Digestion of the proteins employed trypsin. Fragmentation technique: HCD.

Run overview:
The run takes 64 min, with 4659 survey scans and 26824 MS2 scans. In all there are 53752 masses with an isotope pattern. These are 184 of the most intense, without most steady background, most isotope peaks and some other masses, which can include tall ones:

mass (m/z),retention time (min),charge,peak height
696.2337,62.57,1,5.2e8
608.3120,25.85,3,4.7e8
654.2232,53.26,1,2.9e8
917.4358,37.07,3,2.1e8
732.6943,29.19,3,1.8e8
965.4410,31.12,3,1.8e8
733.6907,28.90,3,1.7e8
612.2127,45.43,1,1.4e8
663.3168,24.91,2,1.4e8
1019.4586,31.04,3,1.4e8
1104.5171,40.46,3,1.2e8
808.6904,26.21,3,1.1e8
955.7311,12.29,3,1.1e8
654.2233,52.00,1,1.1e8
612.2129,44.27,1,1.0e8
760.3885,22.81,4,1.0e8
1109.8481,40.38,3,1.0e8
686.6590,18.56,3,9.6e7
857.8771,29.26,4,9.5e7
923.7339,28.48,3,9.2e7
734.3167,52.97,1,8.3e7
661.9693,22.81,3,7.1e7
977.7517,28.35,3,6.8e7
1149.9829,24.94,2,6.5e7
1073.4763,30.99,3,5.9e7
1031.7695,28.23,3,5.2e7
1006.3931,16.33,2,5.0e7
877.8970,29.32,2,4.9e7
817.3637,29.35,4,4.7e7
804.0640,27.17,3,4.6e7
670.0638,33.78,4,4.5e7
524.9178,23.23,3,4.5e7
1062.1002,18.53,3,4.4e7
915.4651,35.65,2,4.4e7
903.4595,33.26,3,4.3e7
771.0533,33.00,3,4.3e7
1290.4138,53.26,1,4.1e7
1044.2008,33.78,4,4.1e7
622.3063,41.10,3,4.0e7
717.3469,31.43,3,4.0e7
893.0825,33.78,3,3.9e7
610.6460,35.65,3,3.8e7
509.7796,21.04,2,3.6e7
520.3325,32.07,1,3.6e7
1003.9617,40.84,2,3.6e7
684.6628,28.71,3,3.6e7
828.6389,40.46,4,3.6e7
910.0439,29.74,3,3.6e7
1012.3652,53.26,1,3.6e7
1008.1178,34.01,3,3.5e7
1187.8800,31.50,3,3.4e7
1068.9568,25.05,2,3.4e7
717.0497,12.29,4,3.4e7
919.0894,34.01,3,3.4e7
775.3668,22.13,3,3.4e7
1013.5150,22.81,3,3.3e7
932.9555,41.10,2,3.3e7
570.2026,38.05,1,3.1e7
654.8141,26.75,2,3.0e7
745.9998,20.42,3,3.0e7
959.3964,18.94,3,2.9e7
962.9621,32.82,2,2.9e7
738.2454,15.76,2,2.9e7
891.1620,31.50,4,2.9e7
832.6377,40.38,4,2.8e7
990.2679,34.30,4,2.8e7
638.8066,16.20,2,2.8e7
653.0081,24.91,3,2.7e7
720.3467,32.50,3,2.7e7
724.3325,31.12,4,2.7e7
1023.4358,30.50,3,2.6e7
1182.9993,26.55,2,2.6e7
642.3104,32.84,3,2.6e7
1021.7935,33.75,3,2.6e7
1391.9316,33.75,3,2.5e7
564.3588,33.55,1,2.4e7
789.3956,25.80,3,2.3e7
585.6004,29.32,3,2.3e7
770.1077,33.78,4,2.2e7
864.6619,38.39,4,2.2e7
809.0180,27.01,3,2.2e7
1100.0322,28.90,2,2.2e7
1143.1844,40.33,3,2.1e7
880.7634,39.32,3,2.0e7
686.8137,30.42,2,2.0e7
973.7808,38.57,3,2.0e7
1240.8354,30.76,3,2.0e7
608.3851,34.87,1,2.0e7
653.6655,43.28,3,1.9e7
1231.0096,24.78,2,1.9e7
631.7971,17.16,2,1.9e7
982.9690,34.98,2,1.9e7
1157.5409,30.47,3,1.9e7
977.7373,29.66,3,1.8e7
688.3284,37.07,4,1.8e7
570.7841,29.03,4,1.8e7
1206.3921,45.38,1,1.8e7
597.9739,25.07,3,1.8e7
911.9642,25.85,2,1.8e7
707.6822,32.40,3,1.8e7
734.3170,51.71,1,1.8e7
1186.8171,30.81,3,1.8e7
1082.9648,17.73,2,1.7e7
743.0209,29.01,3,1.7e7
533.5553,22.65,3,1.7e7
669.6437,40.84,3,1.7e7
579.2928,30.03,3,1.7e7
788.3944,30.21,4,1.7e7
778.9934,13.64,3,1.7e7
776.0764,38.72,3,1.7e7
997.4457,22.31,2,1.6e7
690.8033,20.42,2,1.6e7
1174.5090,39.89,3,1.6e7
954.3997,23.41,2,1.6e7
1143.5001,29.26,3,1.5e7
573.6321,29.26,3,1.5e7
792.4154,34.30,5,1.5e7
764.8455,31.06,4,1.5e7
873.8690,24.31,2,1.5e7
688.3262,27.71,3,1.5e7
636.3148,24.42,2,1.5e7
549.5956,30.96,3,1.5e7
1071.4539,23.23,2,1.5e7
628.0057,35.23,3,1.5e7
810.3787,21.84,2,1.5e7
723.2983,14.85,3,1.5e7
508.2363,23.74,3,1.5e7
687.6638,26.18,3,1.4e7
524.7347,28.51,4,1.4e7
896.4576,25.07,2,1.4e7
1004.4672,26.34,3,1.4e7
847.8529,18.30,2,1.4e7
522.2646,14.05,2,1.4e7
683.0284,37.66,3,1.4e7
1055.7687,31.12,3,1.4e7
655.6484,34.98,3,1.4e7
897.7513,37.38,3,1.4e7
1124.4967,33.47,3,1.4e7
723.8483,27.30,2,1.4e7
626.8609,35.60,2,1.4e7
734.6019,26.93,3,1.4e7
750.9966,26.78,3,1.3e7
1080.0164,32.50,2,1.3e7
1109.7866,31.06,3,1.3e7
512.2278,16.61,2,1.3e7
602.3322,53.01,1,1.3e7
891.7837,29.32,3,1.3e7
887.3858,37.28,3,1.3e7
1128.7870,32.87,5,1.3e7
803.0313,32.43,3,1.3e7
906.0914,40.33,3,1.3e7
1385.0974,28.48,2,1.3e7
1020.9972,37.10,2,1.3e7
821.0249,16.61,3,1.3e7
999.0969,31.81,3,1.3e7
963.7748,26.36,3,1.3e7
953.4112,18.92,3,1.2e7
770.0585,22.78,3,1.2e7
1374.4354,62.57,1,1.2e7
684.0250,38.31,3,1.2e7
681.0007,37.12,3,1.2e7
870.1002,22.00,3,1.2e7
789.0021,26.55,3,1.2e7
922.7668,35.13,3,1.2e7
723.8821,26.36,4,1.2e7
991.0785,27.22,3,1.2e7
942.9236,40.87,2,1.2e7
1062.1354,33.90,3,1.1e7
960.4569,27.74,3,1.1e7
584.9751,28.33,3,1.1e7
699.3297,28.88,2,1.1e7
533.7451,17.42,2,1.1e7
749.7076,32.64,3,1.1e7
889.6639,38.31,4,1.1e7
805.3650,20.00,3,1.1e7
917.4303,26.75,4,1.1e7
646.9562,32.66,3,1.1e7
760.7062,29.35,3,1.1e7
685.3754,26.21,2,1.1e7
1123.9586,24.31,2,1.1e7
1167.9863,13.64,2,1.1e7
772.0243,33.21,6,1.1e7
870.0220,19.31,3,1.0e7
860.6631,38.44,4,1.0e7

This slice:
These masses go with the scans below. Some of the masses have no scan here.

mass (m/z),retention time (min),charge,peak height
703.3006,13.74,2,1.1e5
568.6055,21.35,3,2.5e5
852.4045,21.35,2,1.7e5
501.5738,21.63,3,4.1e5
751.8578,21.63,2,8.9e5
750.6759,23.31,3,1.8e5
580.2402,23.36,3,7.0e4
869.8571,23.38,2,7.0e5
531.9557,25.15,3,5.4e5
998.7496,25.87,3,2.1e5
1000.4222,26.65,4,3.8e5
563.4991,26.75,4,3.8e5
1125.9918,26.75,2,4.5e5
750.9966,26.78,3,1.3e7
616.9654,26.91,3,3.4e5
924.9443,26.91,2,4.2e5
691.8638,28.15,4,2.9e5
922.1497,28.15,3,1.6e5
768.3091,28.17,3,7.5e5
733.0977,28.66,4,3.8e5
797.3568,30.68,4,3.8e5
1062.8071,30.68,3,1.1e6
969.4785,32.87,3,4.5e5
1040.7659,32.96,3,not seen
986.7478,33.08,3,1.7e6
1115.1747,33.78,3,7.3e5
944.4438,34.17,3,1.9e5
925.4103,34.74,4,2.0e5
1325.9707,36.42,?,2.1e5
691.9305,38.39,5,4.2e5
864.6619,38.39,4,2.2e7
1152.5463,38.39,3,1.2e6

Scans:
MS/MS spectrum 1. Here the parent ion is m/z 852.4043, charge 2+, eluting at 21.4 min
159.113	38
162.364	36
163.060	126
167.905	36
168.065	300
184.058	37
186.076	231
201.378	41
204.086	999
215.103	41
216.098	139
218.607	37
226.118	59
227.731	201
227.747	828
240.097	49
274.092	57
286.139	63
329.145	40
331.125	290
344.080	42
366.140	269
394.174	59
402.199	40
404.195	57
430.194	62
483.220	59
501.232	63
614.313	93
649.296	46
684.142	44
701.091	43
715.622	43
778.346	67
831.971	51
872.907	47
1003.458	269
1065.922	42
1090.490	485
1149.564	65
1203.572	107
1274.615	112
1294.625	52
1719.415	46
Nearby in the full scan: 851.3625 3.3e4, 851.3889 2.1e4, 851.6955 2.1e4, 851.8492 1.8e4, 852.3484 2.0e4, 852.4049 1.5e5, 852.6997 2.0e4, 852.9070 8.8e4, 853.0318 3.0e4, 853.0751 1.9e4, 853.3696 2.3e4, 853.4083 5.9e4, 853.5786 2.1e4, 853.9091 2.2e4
Labelled peaks:
- y3, 394.174
- y6, 778.346
- y8, 1003.458
- y9, 1090.490
- y10, 1203.572
- y11, 1274.615
- b2, 216.098
- b3, 331.125
- b4, 430.194
- b5, 501.232
- b6, 614.313
- b5-H2O, 483.220
- a4, 402.199
- int DVA, 286.139
Likeliest peptide: SQDVAISPQQQQC(+57.02)SK 0.99

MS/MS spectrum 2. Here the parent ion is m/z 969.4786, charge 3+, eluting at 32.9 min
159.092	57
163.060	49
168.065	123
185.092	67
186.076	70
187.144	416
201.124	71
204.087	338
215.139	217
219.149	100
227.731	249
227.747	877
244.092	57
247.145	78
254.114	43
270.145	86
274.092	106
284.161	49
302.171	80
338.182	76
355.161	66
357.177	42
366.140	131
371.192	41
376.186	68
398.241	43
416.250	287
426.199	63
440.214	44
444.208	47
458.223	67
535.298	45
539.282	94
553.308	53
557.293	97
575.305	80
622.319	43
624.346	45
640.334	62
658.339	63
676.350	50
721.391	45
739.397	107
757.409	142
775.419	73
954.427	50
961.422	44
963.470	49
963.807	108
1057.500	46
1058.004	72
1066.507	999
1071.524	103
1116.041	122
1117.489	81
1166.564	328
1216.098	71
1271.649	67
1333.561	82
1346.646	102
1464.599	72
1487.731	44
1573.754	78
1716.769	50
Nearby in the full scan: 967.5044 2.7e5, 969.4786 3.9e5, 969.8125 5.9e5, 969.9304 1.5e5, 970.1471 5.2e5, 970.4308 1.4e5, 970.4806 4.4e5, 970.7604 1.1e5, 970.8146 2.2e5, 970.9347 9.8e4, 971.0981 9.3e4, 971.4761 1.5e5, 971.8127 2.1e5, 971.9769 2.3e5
Labelled peaks:
- y5, 676.350
- b6, 575.305
- b22 2+, 1116.041
- b23 2+, 1166.564
- y5-H2O, 658.339
- b6-H2O, 557.293
- parent-H2O 3+, 963.470
- parent-NH3 3+, 963.807
- W immonium, 159.092
Likeliest peptide: VSSVTTGKENTMGISVGQELPDTQNWK 0.60
Probably co-isolated: FVEVMSEYNATQSDYR [z=2] - b2 247.145, y2 338.182, b3 376.186, y8 954.427, y9 1117.489, y11 1333.561, y12 1464.599

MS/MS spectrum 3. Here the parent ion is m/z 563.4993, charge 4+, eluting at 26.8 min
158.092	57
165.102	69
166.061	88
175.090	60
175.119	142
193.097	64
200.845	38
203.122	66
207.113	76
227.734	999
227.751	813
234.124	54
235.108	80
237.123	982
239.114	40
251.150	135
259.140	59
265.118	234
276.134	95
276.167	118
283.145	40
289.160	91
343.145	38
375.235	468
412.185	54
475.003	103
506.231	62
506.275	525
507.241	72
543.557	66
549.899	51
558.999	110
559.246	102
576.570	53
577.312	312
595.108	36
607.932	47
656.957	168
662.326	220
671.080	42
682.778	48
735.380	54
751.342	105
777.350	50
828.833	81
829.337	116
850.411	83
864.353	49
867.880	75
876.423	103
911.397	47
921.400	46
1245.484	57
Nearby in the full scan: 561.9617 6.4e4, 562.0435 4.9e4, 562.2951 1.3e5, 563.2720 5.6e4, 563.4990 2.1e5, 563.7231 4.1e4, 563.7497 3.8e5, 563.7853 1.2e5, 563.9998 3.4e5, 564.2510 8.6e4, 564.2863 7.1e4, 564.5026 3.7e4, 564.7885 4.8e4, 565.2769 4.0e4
Labelled peaks:
- y1, 175.119
- y2, 276.167
- y3, 375.235
- y4, 506.275
- y5, 577.312
- y5 2+, 289.160
- y7, 735.380
- y8, 850.411
- b2, 265.118
- b3, 412.185
- y1-NH3, 158.092
- y2-NH3, 259.140
- y17-H2O 2+, 867.880
- y18-H2O 2+, 911.397
- b16-H2O 2+, 828.833
- b17-H2O 2+, 864.353
- a2, 237.123
- parent-H2O 4+, 558.999
- parent-NH3 4+, 559.246
- int FS-CO, 207.113
- int FS, 235.108
- int HT, 239.114
- b16-H2O 2+ isotope, 829.337
Likeliest peptide: TYFSC(+57.02)TSAHTSTGDGTAMVTR 0.90

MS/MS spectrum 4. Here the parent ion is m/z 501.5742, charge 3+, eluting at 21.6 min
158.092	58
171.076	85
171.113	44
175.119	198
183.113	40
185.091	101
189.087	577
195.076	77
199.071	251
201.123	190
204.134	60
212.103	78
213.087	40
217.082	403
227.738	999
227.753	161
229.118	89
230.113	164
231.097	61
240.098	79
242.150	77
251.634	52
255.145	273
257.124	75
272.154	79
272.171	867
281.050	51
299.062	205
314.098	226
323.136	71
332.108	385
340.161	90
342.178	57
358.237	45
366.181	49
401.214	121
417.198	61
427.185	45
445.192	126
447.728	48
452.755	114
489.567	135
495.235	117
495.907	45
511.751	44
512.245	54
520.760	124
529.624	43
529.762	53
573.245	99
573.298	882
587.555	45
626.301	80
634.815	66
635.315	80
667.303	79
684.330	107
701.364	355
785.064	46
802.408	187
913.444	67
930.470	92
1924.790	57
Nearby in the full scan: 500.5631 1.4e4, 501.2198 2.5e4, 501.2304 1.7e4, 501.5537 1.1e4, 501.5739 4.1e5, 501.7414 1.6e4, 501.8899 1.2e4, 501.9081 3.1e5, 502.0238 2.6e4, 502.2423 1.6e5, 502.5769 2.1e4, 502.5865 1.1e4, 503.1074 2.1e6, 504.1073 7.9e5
Labelled peaks:
- y1, 175.119
- y2, 272.171
- y3, 401.214
- y4 2+, 251.634
- y5, 573.298
- y6, 701.364
- y7, 802.408
- y8, 930.470
- y9 2+, 529.762
- b2, 217.082
- b3, 332.108
- b4, 445.192
- b5, 573.245
- y1-NH3, 158.092
- y2-NH3, 255.145
- y6-NH3, 684.330
- y6-H2O 2+, 342.178
- y8-NH3, 913.444
- y9-H2O 2+, 520.760
- y11-H2O 2+, 634.815
- b2-H2O, 199.071
- b3-H2O, 314.098
- b4-H2O, 427.185
- a2, 189.087
- a4, 417.198
- int DL-CO, 201.123
- int QT-H2O, 212.103
- int TE-H2O, 213.087
- int DL, 229.118
- int QT, 230.113
- int TE, 231.097
- int LQ, 242.150
- int QQ, 257.124
- y11-H2O 2+ isotope, 635.315
Likeliest peptide: DTDLQQTQATEPR 0.99

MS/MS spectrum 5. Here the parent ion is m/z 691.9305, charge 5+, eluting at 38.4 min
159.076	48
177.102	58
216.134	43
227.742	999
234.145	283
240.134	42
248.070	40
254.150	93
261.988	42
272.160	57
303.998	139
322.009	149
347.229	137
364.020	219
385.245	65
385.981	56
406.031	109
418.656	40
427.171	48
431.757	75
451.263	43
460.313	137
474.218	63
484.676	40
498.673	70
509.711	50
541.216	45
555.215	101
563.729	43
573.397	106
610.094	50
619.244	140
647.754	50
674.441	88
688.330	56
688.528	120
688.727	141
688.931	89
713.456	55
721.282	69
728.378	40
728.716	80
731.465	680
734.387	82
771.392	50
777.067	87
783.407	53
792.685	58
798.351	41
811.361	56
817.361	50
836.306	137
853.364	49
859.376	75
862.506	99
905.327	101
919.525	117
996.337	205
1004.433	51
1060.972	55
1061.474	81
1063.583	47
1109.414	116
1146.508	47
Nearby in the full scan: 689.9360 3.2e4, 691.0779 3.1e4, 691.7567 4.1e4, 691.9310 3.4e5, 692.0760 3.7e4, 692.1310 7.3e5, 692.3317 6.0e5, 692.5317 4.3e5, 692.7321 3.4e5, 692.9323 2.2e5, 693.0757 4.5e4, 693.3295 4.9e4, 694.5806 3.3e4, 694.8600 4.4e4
Labelled peaks:
- y2, 234.145
- y3, 347.229
- y4, 460.313
- y5, 573.397
- y6, 674.441
- y7, 731.465
- y8, 862.506
- y8 2+, 431.757
- y9, 919.525
- y11, 1063.583
- b4, 474.218
- b6, 721.282
- b7, 836.306
- b7 2+, 418.656
- b8, 996.337
- b8 2+, 498.673
- b9, 1109.414
- b9 2+, 555.215
- b10 2+, 619.244
- b11 2+, 647.754
- b17 2+, 1004.433
- b18 2+, 1060.972
- b21 2+, 1146.508
- b22 3+, 798.351
- b23 3+, 817.361
- y2-H2O, 216.134
- y7-H2O, 713.456
- y9-H2O 2+, 451.263
- b2-H2O, 240.134
- parent-H2O 5+, 688.330
- parent-NH3 5+, 688.528
- int GT, 159.076
- int SC(+57.02), 248.070
- int GTL-H2O, 254.150
- int GTL, 272.160
- int GTLL, 385.245
- parent-NH3 5+ isotope, 688.727
- parent-NH3 5+ 2nd isotope, 688.931
- b18 2+ isotope, 1061.474
Likeliest peptide: KESESC(+57.02)DC(+57.02)LQGFQLTHSLGGGTGSGMGTLLISK 0.99

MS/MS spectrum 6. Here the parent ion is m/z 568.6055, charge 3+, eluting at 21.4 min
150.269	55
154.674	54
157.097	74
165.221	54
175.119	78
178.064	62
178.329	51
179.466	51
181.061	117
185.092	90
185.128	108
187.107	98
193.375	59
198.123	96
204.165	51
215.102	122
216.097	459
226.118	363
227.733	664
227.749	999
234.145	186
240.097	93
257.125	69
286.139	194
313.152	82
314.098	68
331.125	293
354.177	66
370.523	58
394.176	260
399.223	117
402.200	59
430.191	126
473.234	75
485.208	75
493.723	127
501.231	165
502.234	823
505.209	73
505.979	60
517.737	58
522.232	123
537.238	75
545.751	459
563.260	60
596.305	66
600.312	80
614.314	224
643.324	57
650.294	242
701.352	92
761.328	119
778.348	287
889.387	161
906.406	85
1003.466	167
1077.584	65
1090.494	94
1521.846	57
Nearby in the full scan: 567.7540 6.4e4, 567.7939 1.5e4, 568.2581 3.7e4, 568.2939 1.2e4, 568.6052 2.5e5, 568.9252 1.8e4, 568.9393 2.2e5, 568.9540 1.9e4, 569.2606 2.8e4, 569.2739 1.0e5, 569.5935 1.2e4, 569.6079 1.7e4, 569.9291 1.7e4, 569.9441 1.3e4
Same neutral mass as scan 1, at another charge and at about the same time. Recurring here: that scan's b3, b4, b5, b6, y3, y6, y8 and y9.
Labelled peaks:
- y2, 234.145
- y3, 394.176
- y4, 522.232
- y5, 650.294
- y6, 778.348
- y7, 906.406
- y8, 1003.466
- y8 2+, 502.234
- y9, 1090.494
- y9 2+, 545.751
- b2, 216.097
- b3, 331.125
- b4, 430.191
- b5, 501.231
- b6, 614.314
- b7, 701.352
- y4-NH3, 505.209
- y6-NH3, 761.328
- y7-NH3, 889.387
- y8-NH3 2+, 493.723
- y9-NH3 2+, 537.238
- b3-NH3, 314.098
- b6-H2O, 596.305
- a4, 402.200
- a5, 473.234
- int SP-CO, 157.097
- int SP, 185.092
- int AI, 185.128
- int DV-CO, 187.107
- int PQ-CO, 198.123
- int DV, 215.102
- int PQ, 226.118
- int QQ, 257.125
- int DVA, 286.139
- int SPQ, 313.152
- int PQQ, 354.177
- int DVAI, 399.223
Likeliest peptide: SQDVAISPQQQQC(+57.02)SK 0.99

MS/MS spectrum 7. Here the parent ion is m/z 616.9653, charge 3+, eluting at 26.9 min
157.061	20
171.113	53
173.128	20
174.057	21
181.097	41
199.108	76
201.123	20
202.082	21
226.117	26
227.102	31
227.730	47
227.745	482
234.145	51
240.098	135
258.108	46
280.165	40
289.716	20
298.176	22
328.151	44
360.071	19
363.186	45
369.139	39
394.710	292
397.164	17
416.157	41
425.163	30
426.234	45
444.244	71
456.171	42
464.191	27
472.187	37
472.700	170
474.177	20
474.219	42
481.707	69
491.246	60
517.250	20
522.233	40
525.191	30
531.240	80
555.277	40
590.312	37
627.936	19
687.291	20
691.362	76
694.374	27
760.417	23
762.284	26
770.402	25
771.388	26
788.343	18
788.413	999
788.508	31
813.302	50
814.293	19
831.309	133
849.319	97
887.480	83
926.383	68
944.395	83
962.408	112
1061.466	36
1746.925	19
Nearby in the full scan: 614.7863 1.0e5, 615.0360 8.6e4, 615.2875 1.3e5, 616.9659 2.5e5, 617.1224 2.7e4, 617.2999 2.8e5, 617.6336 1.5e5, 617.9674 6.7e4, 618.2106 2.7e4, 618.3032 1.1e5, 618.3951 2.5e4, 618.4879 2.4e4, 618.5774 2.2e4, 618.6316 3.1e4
Labelled peaks:
- y2, 234.145
- y3, 363.186
- y4, 491.246
- y5, 590.312
- y6, 691.362
- y7, 788.413
- y7 2+, 394.710
- y8, 887.480
- y8 2+, 444.244
- b2, 258.108
- b4, 474.177
- b8, 762.284
- b9, 849.319
- b10, 962.408
- b11, 1061.466
- y4-NH3, 474.219
- y7-H2O, 770.402
- y7-NH3, 771.388
- b2-H2O, 240.098
- b3-H2O, 369.139
- b4-H2O, 456.171
- b9-H2O, 831.309
- b10-H2O, 944.395
- int PT-CO, 171.113
- int SL-CO, 173.128
- int PT-H2O, 181.097
- int PT, 199.108
- int SL, 201.123
- int SGG, 202.082
- int VPT-H2O, 280.165
- int VPT, 298.176
- int PTVQ, 426.234
- int PTVQE, 555.277
Likeliest peptide: EQESSSGGSLVPTVQESK 0.99

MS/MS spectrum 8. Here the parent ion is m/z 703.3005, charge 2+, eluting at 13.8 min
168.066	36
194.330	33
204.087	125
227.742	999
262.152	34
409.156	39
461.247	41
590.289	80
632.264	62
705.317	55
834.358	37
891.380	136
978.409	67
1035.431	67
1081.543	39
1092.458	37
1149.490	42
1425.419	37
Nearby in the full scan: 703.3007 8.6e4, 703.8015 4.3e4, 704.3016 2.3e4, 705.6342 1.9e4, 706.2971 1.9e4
Labelled peaks:
- y2, 262.152
- y4, 461.247
- y5, 590.289
- y6, 705.317
- y7, 834.358
- y8, 891.380
- y9, 978.409
- y10, 1035.431
- y11, 1092.458
- y14 2+, 632.264
Likeliest peptide: AAGGGGGSGEDEAQSR 0.99

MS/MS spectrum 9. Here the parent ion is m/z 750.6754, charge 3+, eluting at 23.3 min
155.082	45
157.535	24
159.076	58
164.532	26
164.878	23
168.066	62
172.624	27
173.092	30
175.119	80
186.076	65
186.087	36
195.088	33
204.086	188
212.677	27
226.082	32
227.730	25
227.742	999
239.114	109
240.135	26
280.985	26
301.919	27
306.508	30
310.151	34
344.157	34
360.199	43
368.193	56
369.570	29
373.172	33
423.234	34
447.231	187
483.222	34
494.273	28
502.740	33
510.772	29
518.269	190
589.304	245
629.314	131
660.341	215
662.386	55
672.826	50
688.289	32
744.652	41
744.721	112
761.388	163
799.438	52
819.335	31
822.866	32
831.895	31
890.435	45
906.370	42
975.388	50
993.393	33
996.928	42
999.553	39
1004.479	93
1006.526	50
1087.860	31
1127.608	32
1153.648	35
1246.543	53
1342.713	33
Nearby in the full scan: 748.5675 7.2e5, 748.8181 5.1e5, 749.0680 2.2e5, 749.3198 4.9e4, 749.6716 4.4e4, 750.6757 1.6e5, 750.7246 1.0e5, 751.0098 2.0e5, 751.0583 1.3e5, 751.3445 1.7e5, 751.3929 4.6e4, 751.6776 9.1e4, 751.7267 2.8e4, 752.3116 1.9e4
Labelled peaks:
- y1, 175.119
- y3, 360.199
- y4, 447.231
- y5, 518.269
- y6, 589.304
- y7, 660.341
- y8, 761.388
- y9, 890.435
- y10, 1004.479
- y10 2+, 502.740
- y13 2+, 629.314
- y14 2+, 672.826
- b2, 159.076
- b4, 373.172
- b8, 819.335
- b9, 906.370
- b10, 993.393
- b13, 1246.543
- y17-NH3 2+, 822.866
- b3-H2O, 240.135
- b10-H2O, 975.388
- int PG, 155.082
- int TA, 173.092
- int GQ, 186.087
- int ASGQ, 344.157
- int PGVN, 368.193
Likeliest peptide: ASVDSETESSPGVNETAAASGQR 0.99
Probably co-isolated: HTALAANTQSQQSIHTTTLAR [z=3] - b2 239.114, b3 310.151, b4 423.234, b5 494.273, y6 662.386, y7 799.438, y9 999.553, y10 1127.608, y12 1342.713

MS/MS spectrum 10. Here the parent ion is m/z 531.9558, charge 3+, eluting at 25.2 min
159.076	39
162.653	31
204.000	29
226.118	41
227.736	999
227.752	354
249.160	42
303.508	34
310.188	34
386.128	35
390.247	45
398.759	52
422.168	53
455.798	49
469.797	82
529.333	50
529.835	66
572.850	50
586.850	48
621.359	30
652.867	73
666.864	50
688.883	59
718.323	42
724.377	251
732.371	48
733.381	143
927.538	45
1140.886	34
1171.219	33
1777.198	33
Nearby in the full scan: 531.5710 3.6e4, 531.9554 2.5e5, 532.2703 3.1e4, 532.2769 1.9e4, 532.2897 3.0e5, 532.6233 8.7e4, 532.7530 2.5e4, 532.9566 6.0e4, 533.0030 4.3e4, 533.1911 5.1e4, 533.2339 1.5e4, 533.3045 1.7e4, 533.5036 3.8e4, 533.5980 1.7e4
Labelled peaks:
- y3, 422.168
- b7 2+, 398.759
- b9 2+, 469.797
- b11 2+, 586.850
- b12 2+, 666.864
- b13 2+, 724.377
- y13-NH3 2+, 732.371
- b3-NH3, 310.188
- b7-NH3 2+, 390.247
Likeliest peptide: IGRLVTRAAFSC(+57.02)DK 0.90

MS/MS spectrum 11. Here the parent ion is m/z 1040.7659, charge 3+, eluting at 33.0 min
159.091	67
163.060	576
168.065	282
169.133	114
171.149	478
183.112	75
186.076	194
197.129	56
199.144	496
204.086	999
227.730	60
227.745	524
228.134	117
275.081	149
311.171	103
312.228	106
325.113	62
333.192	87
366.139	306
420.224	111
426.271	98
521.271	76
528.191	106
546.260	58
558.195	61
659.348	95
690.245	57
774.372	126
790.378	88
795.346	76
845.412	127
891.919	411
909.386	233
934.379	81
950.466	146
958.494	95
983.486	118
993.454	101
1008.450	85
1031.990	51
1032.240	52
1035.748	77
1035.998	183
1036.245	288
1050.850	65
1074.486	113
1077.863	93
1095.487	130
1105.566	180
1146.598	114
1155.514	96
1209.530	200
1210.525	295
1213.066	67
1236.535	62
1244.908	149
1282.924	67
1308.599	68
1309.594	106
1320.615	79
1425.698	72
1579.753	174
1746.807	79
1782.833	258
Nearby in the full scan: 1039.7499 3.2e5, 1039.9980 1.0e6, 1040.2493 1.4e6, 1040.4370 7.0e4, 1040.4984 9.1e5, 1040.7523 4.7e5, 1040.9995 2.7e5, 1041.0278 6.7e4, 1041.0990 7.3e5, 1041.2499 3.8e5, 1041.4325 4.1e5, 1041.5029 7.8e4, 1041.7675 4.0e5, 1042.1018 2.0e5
Labelled peaks:
- y4, 546.260
- y5, 659.348
- y6, 774.372
- y7, 845.412
- y8, 958.494
- y9, 1105.566
- b2, 275.081
- ox HexNAc-2H2O, 168.065
- ox HexNAc-H2O, 186.076
- ox HexNAc, 204.086
- ox HexHexNAc, 366.139
- ox Hex2HexNAc, 528.191
- Y0 2+, 790.378
- Y1 2+, 891.919
- Y2 2+, 993.454
- Y3 2+, 1074.486
- Y4 2+, 1155.514
- Y5 2+, 1236.535
- Y0, 1579.753
- Y1, 1782.833
Likeliest peptide: N(+1540.53)C(+57.02)SIFLADINQER 0.90

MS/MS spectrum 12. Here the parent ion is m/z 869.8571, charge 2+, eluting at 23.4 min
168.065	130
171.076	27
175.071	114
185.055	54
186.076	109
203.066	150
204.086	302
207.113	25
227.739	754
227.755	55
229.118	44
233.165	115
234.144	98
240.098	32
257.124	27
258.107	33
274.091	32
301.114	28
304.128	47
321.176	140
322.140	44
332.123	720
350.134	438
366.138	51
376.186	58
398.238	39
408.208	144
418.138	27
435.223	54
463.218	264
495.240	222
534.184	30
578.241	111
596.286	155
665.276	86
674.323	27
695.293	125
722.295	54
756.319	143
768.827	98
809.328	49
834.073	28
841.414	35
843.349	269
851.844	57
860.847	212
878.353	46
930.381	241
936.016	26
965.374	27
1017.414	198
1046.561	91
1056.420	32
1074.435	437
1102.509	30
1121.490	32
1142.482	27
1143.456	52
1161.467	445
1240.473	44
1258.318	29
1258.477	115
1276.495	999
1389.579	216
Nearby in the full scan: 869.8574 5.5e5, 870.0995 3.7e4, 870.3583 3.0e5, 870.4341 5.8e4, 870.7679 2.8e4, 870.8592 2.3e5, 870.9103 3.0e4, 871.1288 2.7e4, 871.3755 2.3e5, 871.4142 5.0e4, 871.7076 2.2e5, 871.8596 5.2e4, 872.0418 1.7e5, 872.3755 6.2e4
Labelled peaks:
- y2, 234.144
- y3, 321.176
- y4, 408.208
- y5, 495.240
- y6, 596.286
- y7, 756.319
- y8, 843.349
- y9, 930.381
- y10, 1017.414
- y11, 1074.435
- y12, 1161.467
- y13, 1276.495
- y14, 1389.579
- y14 2+, 695.293
- y15 2+, 768.827
- b2, 203.066
- b3, 350.134
- b4, 463.218
- b5, 578.241
- b6, 665.276
- b7, 722.295
- b8, 809.328
- y11-H2O, 1056.420
- y12-H2O, 1143.456
- y13-H2O, 1258.477
- b2-H2O, 185.055
- b3-H2O, 332.123
- b9-H2O, 878.353
- b10-H2O, 965.374
- a2, 175.071
- a3, 322.140
- a4, 435.223
- parent-H2O 2+, 860.847
- int ID, 229.118
- int FID, 376.186
Likeliest peptide: DSFIDSGSSSC(+57.02)TSSSSK 0.99

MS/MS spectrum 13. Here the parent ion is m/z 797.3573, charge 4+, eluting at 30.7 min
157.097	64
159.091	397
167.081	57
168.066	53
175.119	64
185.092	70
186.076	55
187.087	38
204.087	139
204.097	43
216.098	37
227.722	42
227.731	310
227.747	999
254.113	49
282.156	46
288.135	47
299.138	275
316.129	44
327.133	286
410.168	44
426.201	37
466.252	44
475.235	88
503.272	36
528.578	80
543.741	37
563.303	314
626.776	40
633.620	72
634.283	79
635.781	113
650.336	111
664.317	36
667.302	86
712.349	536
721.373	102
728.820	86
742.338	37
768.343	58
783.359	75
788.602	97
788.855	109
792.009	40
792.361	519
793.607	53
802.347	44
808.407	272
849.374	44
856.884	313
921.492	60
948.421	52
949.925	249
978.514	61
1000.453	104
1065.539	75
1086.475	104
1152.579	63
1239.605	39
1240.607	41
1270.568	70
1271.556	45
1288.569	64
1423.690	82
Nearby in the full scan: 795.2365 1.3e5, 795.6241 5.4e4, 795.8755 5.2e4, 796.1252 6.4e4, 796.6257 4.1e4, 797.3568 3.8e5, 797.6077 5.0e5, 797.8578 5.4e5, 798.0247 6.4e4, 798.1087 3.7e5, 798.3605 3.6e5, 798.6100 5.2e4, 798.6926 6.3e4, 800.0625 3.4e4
Labelled peaks:
- y1, 175.119
- y4, 466.252
- y5, 563.303
- y5 2+, 282.156
- y6, 650.336
- y7, 721.373
- y8, 808.407
- y9, 921.492
- y10, 978.514
- y11, 1065.539
- y12, 1152.579
- y13, 1239.605
- y15, 1423.690
- y15 2+, 712.349
- y15 3+, 475.235
- y16 2+, 792.361
- y16 3+, 528.578
- y17 2+, 856.884
- y18 2+, 949.925
- y18 3+, 633.620
- y19 2+, 1000.453
- y19 3+, 667.302
- y24 3+, 849.374
- b2, 327.133
- b3, 426.201
- b6, 742.338
- b9, 1086.475
- b11, 1288.569
- y16-H2O 2+, 783.359
- b11-H2O, 1270.568
- a2, 299.138
- int PS-CO, 157.097
- int PS-H2O, 167.081
- int PS, 185.092
- int NT, 216.098
- int TW, 288.135
- int WE, 316.129
- W immonium, 159.091
- y13 isotope, 1240.607
Likeliest peptide: YYVNTTTNETTWEC(+57.02)PSSSSGISASPGPHR 0.99

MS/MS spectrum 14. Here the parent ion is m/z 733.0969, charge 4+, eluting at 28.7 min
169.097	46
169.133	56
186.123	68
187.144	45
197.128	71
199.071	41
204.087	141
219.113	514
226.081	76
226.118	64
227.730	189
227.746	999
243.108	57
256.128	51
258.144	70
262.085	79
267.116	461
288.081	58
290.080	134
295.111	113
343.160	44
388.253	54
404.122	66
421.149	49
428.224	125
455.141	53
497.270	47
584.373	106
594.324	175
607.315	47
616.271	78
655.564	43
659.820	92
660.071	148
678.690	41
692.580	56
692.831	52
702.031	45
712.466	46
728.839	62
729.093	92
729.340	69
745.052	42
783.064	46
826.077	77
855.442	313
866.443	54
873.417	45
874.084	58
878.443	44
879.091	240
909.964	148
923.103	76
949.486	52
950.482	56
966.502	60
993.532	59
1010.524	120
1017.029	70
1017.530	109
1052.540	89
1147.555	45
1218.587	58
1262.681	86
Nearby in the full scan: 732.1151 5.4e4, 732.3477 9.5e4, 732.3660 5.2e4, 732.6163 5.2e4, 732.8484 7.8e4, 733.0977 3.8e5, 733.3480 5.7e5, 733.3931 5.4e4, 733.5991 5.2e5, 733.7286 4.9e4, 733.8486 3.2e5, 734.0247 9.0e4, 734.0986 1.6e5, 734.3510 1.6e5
Labelled peaks:
- y3, 388.253
- y5, 584.373
- y6, 712.466
- y9, 1147.555
- y10, 1218.587
- y14 2+, 866.443
- y15 2+, 909.964
- y16 2+, 966.502
- y17 2+, 1017.029
- y18 2+, 1052.540
- y18 3+, 702.031
- y22 3+, 879.091
- b2, 295.111
- b3, 455.141
- y2-NH3, 258.144
- a2, 267.116
- parent-NH3 4+, 728.839
- int C(+57.02)EN, 404.122
- parent-NH3 4+ isotope, 729.093
- parent-NH3 4+ 2nd isotope, 729.340
- y17 2+ isotope, 1017.530
Likeliest peptide: YMC(+57.02)ENQATISSK(+57.02)LQAC(+57.02)C(+57.02)DKPVLQK 0.70

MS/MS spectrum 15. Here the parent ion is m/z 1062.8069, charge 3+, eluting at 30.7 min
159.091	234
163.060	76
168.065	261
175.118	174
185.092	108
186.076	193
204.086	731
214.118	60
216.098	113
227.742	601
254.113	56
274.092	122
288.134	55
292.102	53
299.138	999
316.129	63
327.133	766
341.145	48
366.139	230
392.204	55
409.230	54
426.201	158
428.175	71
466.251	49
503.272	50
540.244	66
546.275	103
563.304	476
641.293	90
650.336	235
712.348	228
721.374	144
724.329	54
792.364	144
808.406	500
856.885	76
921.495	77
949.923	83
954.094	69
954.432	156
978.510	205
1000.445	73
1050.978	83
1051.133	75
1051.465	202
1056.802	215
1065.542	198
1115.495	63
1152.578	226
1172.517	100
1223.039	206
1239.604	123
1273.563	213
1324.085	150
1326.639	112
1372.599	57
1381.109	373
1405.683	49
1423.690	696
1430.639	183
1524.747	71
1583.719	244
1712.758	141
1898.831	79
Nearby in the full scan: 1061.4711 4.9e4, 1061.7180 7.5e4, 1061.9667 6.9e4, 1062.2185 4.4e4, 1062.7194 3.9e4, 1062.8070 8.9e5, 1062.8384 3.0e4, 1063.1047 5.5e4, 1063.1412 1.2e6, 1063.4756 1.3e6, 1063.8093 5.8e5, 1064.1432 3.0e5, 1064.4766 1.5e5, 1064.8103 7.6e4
Same neutral mass as scan 13, in a different charge state and at about the same time. Shared peaks include scan 13's y12, y13, y15, y15 2+, y16 2+, y17 2+, y18 2+ and y19 2+.
Labelled peaks:
- y1, 175.118
- y3, 409.230
- y4, 466.251
- y5, 563.304
- y6, 650.336
- y7, 721.374
- y8, 808.406
- y9, 921.495
- y10, 978.510
- y11, 1065.542
- y12, 1152.578
- y13, 1239.604
- y14, 1326.639
- y15, 1423.690
- y15 2+, 712.348
- y16, 1583.719
- y16 2+, 792.364
- y17, 1712.758
- y17 2+, 856.885
- y18, 1898.831
- y18 2+, 949.923
- y19 2+, 1000.445
- y20 2+, 1050.978
- y21 2+, 1115.495
- y22 2+, 1172.517
- y23 2+, 1223.039
- y24 2+, 1273.563
- y25 2+, 1324.085
- y26 2+, 1381.109
- y27 2+, 1430.639
- y27 3+, 954.094
- b2, 327.133
- b3, 426.201
- b4, 540.244
- b5, 641.293
- y3-NH3, 392.204
- y5-NH3, 546.275
- y15-H2O, 1405.683
- y26-NH3 2+, 1372.599
- b6-H2O, 724.329
- a2, 299.138
- parent-H2O 3+, 1056.802
- int PS, 185.092
- int VN, 214.118
- int NT, 216.098
- int TW, 288.134
- int WE, 316.129
- W immonium, 159.091
- y27 3+ isotope, 954.432
Likeliest peptide: YYVNTTTNETTWEC(+57.02)PSSSSGISASPGPHR 0.99

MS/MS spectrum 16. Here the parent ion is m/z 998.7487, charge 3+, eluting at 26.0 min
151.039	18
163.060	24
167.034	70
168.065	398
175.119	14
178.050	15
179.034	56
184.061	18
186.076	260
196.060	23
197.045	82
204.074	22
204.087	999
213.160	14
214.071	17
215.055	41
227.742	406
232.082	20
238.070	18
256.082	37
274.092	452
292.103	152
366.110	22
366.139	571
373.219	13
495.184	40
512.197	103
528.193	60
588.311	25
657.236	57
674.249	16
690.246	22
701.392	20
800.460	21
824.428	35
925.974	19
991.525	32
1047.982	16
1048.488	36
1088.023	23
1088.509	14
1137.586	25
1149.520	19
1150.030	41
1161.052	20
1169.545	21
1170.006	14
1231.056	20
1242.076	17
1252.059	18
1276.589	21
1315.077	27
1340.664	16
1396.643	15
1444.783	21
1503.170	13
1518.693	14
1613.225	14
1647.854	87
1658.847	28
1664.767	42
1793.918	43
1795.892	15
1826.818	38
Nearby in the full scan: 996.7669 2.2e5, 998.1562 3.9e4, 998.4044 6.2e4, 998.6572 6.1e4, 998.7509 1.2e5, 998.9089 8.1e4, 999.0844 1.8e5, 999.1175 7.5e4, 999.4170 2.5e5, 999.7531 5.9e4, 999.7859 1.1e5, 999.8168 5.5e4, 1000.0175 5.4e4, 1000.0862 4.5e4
Labelled peaks: none
Likeliest peptide: no confident match

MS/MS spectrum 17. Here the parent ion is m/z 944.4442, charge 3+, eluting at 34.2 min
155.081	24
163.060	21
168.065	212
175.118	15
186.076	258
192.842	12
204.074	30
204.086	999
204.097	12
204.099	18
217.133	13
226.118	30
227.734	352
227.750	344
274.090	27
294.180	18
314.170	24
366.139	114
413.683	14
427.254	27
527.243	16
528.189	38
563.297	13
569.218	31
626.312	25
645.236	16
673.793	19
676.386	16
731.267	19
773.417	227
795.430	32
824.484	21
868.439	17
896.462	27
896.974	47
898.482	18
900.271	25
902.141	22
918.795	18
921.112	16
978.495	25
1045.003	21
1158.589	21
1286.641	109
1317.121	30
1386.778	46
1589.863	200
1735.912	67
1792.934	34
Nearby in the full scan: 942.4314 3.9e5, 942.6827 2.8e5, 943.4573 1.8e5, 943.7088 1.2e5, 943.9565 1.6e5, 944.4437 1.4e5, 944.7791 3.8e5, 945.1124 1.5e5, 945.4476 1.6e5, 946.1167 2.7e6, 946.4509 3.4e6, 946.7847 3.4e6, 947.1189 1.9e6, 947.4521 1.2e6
Labelled peaks:
- y5, 563.297
- y6, 676.386
- b3, 314.170
- b4, 427.254
- b8, 824.484
- ox HexNAc-2H2O, 168.065
- ox HexNAc-H2O, 186.076
- ox HexNAc, 204.086
- ox HexHexNAc, 366.139
- ox Hex2HexNAc, 528.189
- Y1 2+, 795.430
- Y2 2+, 896.974
- Y0, 1386.778
- Y1, 1589.863
- Y1+Fuc, 1735.912
- Y2, 1792.934
Likeliest peptide: VDVIVAN(+1444.53)LTVTDK 0.90

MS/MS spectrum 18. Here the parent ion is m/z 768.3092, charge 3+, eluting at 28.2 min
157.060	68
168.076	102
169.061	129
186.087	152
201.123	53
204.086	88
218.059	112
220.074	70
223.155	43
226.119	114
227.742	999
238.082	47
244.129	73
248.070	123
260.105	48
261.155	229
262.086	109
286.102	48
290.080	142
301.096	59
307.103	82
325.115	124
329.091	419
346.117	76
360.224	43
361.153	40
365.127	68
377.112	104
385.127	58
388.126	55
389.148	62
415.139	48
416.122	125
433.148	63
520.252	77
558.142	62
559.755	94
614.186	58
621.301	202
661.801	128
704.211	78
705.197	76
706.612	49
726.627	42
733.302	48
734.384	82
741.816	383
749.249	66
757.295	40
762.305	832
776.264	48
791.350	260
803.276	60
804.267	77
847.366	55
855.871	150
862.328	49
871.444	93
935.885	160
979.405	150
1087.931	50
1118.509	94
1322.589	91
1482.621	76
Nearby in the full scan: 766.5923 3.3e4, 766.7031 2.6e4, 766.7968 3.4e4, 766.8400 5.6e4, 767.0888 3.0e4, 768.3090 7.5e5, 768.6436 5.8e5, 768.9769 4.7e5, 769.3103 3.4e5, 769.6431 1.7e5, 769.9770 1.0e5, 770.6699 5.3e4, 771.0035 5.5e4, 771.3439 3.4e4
Labelled peaks:
- y2, 261.155
- y3, 360.224
- y4, 520.252
- y5, 621.301
- y6, 734.384
- y7, 871.444
- y9, 1118.509
- y9 2+, 559.755
- y11, 1322.589
- y11 2+, 661.801
- y12, 1482.621
- y12 2+, 741.816
- y13 2+, 791.350
- y14 2+, 855.871
- y15 2+, 935.885
- y16 2+, 979.405
- y17 3+, 706.612
- y18 2+, 1087.931
- b2, 186.087
- b3, 346.117
- b4, 433.148
- y2-NH3, 244.129
- y12-NH3 2+, 733.302
- y14-NH3 2+, 847.366
- b2-H2O, 168.076
- b2-NH3, 169.061
- b3-NH3, 329.091
- b4-H2O, 415.139
- b4-NH3, 416.122
- b6-H2O, 704.211
- b6-NH3, 705.197
- b7-H2O, 803.276
- b7-NH3, 804.267
- b13-H2O 2+, 776.264
- parent-H2O 3+, 762.305
- int GC(+57.02), 218.059
- int C(+57.02)S-CO, 220.074
- int C(+57.02)S, 248.070
- int VC(+57.02), 260.105
- int TC(+57.02), 262.086
- int C(+57.02)E, 290.080
- int TC(+57.02)V, 361.153
- int C(+57.02)GF, 365.127
- int SC(+57.02)E, 377.112
- int SC(+57.02)H, 385.127
- int C(+57.02)EV, 389.148
Likeliest peptide: QGC(+57.02)SC(+57.02)EVC(+57.02)GFSC(+57.02)HITC(+57.02)VNK 0.99

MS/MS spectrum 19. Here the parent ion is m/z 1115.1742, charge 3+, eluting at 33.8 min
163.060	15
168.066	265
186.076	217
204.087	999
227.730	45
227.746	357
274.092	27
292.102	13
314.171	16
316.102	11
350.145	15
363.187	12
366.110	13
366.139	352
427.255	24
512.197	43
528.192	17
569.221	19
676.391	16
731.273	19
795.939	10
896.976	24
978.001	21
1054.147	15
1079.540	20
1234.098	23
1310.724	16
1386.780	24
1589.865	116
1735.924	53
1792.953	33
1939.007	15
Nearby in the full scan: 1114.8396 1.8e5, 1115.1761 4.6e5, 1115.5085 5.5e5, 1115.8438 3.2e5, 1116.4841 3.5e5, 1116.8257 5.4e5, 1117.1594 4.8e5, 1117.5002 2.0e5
Labelled peaks:
- y3, 363.187
- y6, 676.391
- b3, 314.171
- b4, 427.255
- ox HexNAc-2H2O, 168.066
- ox HexNAc-H2O, 186.076
- ox HexNAc, 204.087
- ox HexHexNAc, 366.139
- ox HexHexNAcFuc, 512.197
- ox Hex2HexNAc, 528.192
- Y2 2+, 896.976
- Y3 2+, 978.001
- Y0, 1386.780
- Y1, 1589.865
- Y1+Fuc, 1735.924
- Y2, 1792.953
- Y2+Fuc, 1939.007
Likeliest peptide: VDVIVANLTVTDK carrying about 1956 Da of N-glycan of unsettled composition, taking the precursor as the M+1 isotope peak 0.90

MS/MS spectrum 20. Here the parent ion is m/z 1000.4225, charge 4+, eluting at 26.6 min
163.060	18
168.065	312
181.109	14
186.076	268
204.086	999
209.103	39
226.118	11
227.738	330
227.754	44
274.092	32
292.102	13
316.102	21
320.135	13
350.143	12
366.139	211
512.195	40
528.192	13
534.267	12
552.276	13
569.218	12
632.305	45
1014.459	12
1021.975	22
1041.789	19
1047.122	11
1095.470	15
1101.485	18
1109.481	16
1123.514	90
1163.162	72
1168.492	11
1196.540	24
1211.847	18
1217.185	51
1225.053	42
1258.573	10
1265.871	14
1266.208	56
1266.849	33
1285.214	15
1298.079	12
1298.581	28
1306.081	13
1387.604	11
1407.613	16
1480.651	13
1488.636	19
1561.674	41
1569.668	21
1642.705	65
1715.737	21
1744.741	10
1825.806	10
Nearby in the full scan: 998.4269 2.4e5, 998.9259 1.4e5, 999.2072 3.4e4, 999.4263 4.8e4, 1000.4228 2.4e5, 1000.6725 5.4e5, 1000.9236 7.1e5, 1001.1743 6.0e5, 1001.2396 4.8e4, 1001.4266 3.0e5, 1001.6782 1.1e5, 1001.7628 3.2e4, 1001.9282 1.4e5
Labelled peaks:
- y5, 632.305
- y9, 1101.485
- b2, 209.103
- b5, 552.276
- b3-H2O, 320.135
- b5-H2O, 534.267
- a2, 181.109
- ox HexNAc-2H2O, 168.065
- ox HexNAc-H2O, 186.076
- ox HexNAc, 204.086
- ox HexHexNAc, 366.139
- ox HexHexNAcFuc, 512.195
- ox Hex2HexNAc, 528.192
- Y0 2+, 1021.975
- Y1 2+, 1123.514
- Y2 2+, 1225.053
- Y2+Fuc 2+, 1298.079
- Y3 2+, 1306.081
- int PQ, 226.118
- Y2+Fuc 2+ isotope, 1298.581
Likeliest peptide: HAETIYNISMNHPQEMK, glycosylated (about 1956 Da of glycan, composition uncertain) 0.90

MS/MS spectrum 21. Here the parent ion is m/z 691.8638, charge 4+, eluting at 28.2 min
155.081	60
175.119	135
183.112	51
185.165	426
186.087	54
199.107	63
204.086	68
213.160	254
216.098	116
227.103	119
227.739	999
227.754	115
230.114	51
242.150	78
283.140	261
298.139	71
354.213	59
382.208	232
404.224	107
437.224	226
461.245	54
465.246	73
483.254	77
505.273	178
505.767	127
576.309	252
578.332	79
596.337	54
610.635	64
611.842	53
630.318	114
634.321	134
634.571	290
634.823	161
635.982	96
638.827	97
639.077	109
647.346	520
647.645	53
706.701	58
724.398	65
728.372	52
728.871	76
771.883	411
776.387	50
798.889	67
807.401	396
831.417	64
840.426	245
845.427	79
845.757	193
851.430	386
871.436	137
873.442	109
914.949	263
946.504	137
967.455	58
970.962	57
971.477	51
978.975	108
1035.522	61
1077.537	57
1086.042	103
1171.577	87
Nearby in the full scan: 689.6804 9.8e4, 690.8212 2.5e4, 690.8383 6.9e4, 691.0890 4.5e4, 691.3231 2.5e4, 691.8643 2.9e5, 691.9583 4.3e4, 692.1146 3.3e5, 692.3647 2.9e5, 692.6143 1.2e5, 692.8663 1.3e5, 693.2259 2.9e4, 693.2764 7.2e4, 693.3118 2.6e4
Labelled peaks:
- y1, 175.119
- y3, 404.224
- y4, 505.273
- y5, 576.309
- y6, 647.346
- y7, 776.387
- y8, 873.442
- y8 2+, 437.224
- y11, 1171.577
- y13 2+, 728.372
- y14 2+, 771.883
- y15 2+, 807.401
- y16 2+, 871.436
- y17 2+, 914.949
- y18 2+, 978.975
- y19 2+, 1035.522
- y20 2+, 1086.042
- y24 3+, 851.430
- y24 4+, 638.827
- b2, 213.160
- b18 2+, 946.504
- y6-NH3, 630.318
- y15-NH3 2+, 798.889
- y20-NH3 2+, 1077.537
- a2, 185.165
- int PG, 155.081
- int GQ, 186.087
- int PE-CO, 199.107
- int QS, 216.098
- int PE, 227.103
- int TQ, 230.114
- int LQ, 242.150
- int PGQ, 283.140
- int PEA, 298.139
- int PGQV, 382.208
- int PGQVT, 483.254
- int PGQVTL, 596.337
- y24 4+ isotope, 639.077
- y13 2+ isotope, 728.871
Likeliest peptide: VLPGQVTLQSQASQRPSNPEAATTQR 0.99

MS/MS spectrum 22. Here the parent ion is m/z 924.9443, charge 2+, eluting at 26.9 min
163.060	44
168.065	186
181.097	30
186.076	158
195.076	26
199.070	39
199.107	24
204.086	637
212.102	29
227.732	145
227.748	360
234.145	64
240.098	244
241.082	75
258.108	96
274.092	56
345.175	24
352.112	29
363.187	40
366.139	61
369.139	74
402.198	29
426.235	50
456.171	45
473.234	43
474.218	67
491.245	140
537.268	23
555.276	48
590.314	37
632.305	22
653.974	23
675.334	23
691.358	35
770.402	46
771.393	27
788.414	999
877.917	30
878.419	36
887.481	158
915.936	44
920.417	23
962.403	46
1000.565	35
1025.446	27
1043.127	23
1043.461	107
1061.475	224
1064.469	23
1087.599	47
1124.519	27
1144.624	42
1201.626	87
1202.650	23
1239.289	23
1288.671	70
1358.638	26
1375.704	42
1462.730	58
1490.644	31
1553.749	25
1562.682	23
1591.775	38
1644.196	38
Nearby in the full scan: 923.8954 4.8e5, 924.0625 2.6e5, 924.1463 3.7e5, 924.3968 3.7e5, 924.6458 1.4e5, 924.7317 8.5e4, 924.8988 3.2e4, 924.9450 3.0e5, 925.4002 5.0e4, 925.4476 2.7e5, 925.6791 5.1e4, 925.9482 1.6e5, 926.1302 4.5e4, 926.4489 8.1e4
The same neutral mass as scan 7, at another charge and at about the same time. The peaks in common include that scan's b11, y2, y3, y4, y5, y6, y7 and y8.
Labelled peaks:
- y2, 234.145
- y3, 363.187
- y4, 491.245
- y5, 590.314
- y6, 691.358
- y7, 788.414
- y8, 887.481
- y9, 1000.565
- y10, 1087.599
- y11, 1144.624
- y13, 1288.671
- y14, 1375.704
- y15, 1462.730
- y16, 1591.775
- b2, 258.108
- b10, 962.403
- b11, 1061.475
- b14, 1358.638
- y3-H2O, 345.175
- y4-H2O, 473.234
- y4-NH3, 474.218
- y7-H2O, 770.402
- y7-NH3, 771.393
- b2-H2O, 240.098
- b2-NH3, 241.082
- b3-H2O, 369.139
- b4-H2O, 456.171
- b11-H2O, 1043.461
- parent-H2O 2+, 915.936
- int PT-H2O, 181.097
- int PT, 199.107
- int PTVQ, 426.235
- int PTVQE, 555.276
Likeliest peptide: EQESSSGGSLVPTVQESK 0.99

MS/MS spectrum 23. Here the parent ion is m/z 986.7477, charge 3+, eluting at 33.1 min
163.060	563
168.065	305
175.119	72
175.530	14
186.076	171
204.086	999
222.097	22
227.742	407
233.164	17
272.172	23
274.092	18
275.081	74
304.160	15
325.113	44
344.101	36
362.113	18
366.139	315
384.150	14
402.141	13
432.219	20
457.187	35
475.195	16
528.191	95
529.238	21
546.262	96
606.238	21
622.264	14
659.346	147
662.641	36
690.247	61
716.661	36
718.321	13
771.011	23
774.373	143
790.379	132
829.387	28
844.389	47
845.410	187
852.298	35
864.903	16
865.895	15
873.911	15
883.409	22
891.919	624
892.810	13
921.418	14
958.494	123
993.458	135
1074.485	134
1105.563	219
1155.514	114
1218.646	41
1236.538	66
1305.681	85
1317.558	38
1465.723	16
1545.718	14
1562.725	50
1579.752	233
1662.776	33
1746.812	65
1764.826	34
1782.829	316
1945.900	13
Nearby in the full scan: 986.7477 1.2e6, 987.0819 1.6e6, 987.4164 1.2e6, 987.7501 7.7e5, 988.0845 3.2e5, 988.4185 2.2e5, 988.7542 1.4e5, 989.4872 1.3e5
Labelled peaks:
- y1, 175.119
- y2, 304.160
- y3, 432.219
- y4, 546.262
- y5, 659.346
- y6, 774.373
- y7, 845.410
- y8, 958.494
- y9, 1105.563
- y10, 1218.646
- y11, 1305.681
- b2, 275.081
- b3, 362.113
- b4, 475.195
- b5, 622.264
- b8, 921.418
- y4-NH3, 529.238
- b3-H2O, 344.101
- b4-H2O, 457.187
- b6-NH3, 718.321
- ox HexNAc-2H2O, 168.065
- ox HexNAc-H2O, 186.076
- ox HexNAc, 204.086
- ox HexHexNAc, 366.139
- ox Hex2HexNAc, 528.191
- Y2 3+, 662.641
- Y3 3+, 716.661
- Y0 2+, 790.379
- Y1 2+, 891.919
- Y2 2+, 993.458
- Y3 2+, 1074.485
- Y4 2+, 1155.514
- Y5 2+, 1236.538
- Y0, 1579.752
- Y1, 1782.829
Likeliest peptide: N(+1378.48)C(+57.02)SIFLADINQER 0.90

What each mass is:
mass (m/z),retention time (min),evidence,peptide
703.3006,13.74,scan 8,AAGGGGGSGEDEAQSR
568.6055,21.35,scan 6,SQDVAISPQQQQC(+57.02)SK
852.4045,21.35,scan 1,SQDVAISPQQQQC(+57.02)SK
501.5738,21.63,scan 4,DTDLQQTQATEPR
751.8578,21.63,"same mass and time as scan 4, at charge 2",DTDLQQTQATEPR
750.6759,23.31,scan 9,ASVDSETESSPGVNETAAASGQR
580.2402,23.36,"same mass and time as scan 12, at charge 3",DSFIDSGSSSC(+57.02)TSSSSK
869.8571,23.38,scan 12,DSFIDSGSSSC(+57.02)TSSSSK
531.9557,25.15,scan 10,IGRLVTRAAFSC(+57.02)DK
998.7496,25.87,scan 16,no label
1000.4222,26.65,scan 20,"HAETIYNISMNHPQEMK with an N-glycan of about 1956 Da, composition not settled"
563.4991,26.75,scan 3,TYFSC(+57.02)TSAHTSTGDGTAMVTR
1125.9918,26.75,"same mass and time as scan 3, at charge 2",TYFSC(+57.02)TSAHTSTGDGTAMVTR
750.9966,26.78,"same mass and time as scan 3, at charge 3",TYFSC(+57.02)TSAHTSTGDGTAMVTR
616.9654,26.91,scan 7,EQESSSGGSLVPTVQESK
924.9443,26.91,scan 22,EQESSSGGSLVPTVQESK
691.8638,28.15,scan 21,VLPGQVTLQSQASQRPSNPEAATTQR
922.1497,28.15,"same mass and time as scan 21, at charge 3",VLPGQVTLQSQASQRPSNPEAATTQR
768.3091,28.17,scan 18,QGC(+57.02)SC(+57.02)EVC(+57.02)GFSC(+57.02)HITC(+57.02)VNK
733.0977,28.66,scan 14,YMC(+57.02)ENQATISSK(+57.02)LQAC(+57.02)C(+57.02)DKPVLQK (uncertain)
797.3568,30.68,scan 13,YYVNTTTNETTWEC(+57.02)PSSSSGISASPGPHR
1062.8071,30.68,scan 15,YYVNTTTNETTWEC(+57.02)PSSSSGISASPGPHR
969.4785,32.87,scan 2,VSSVTTGKENTMGISVGQELPDTQNWK (uncertain)
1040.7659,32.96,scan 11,N(+1540.53)C(+57.02)SIFLADINQER
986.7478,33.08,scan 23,N(+1378.48)C(+57.02)SIFLADINQER
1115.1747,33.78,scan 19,"VDVIVANLTVTDK plus an N-glycan near 1956 Da; its composition is open, taking the precursor as the M+1 isotope peak"
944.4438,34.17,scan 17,VDVIVAN(+1444.53)LTVTDK
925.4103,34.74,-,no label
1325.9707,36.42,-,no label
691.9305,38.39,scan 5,KESESC(+57.02)DC(+57.02)LQGFQLTHSLGGGTGSGMGTLLISK
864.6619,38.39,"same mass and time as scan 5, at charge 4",KESESC(+57.02)DC(+57.02)LQGFQLTHSLGGGTGSGMGTLLISK
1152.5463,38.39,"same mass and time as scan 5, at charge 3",KESESC(+57.02)DC(+57.02)LQGFQLTHSLGGGTGSGMGTLLISK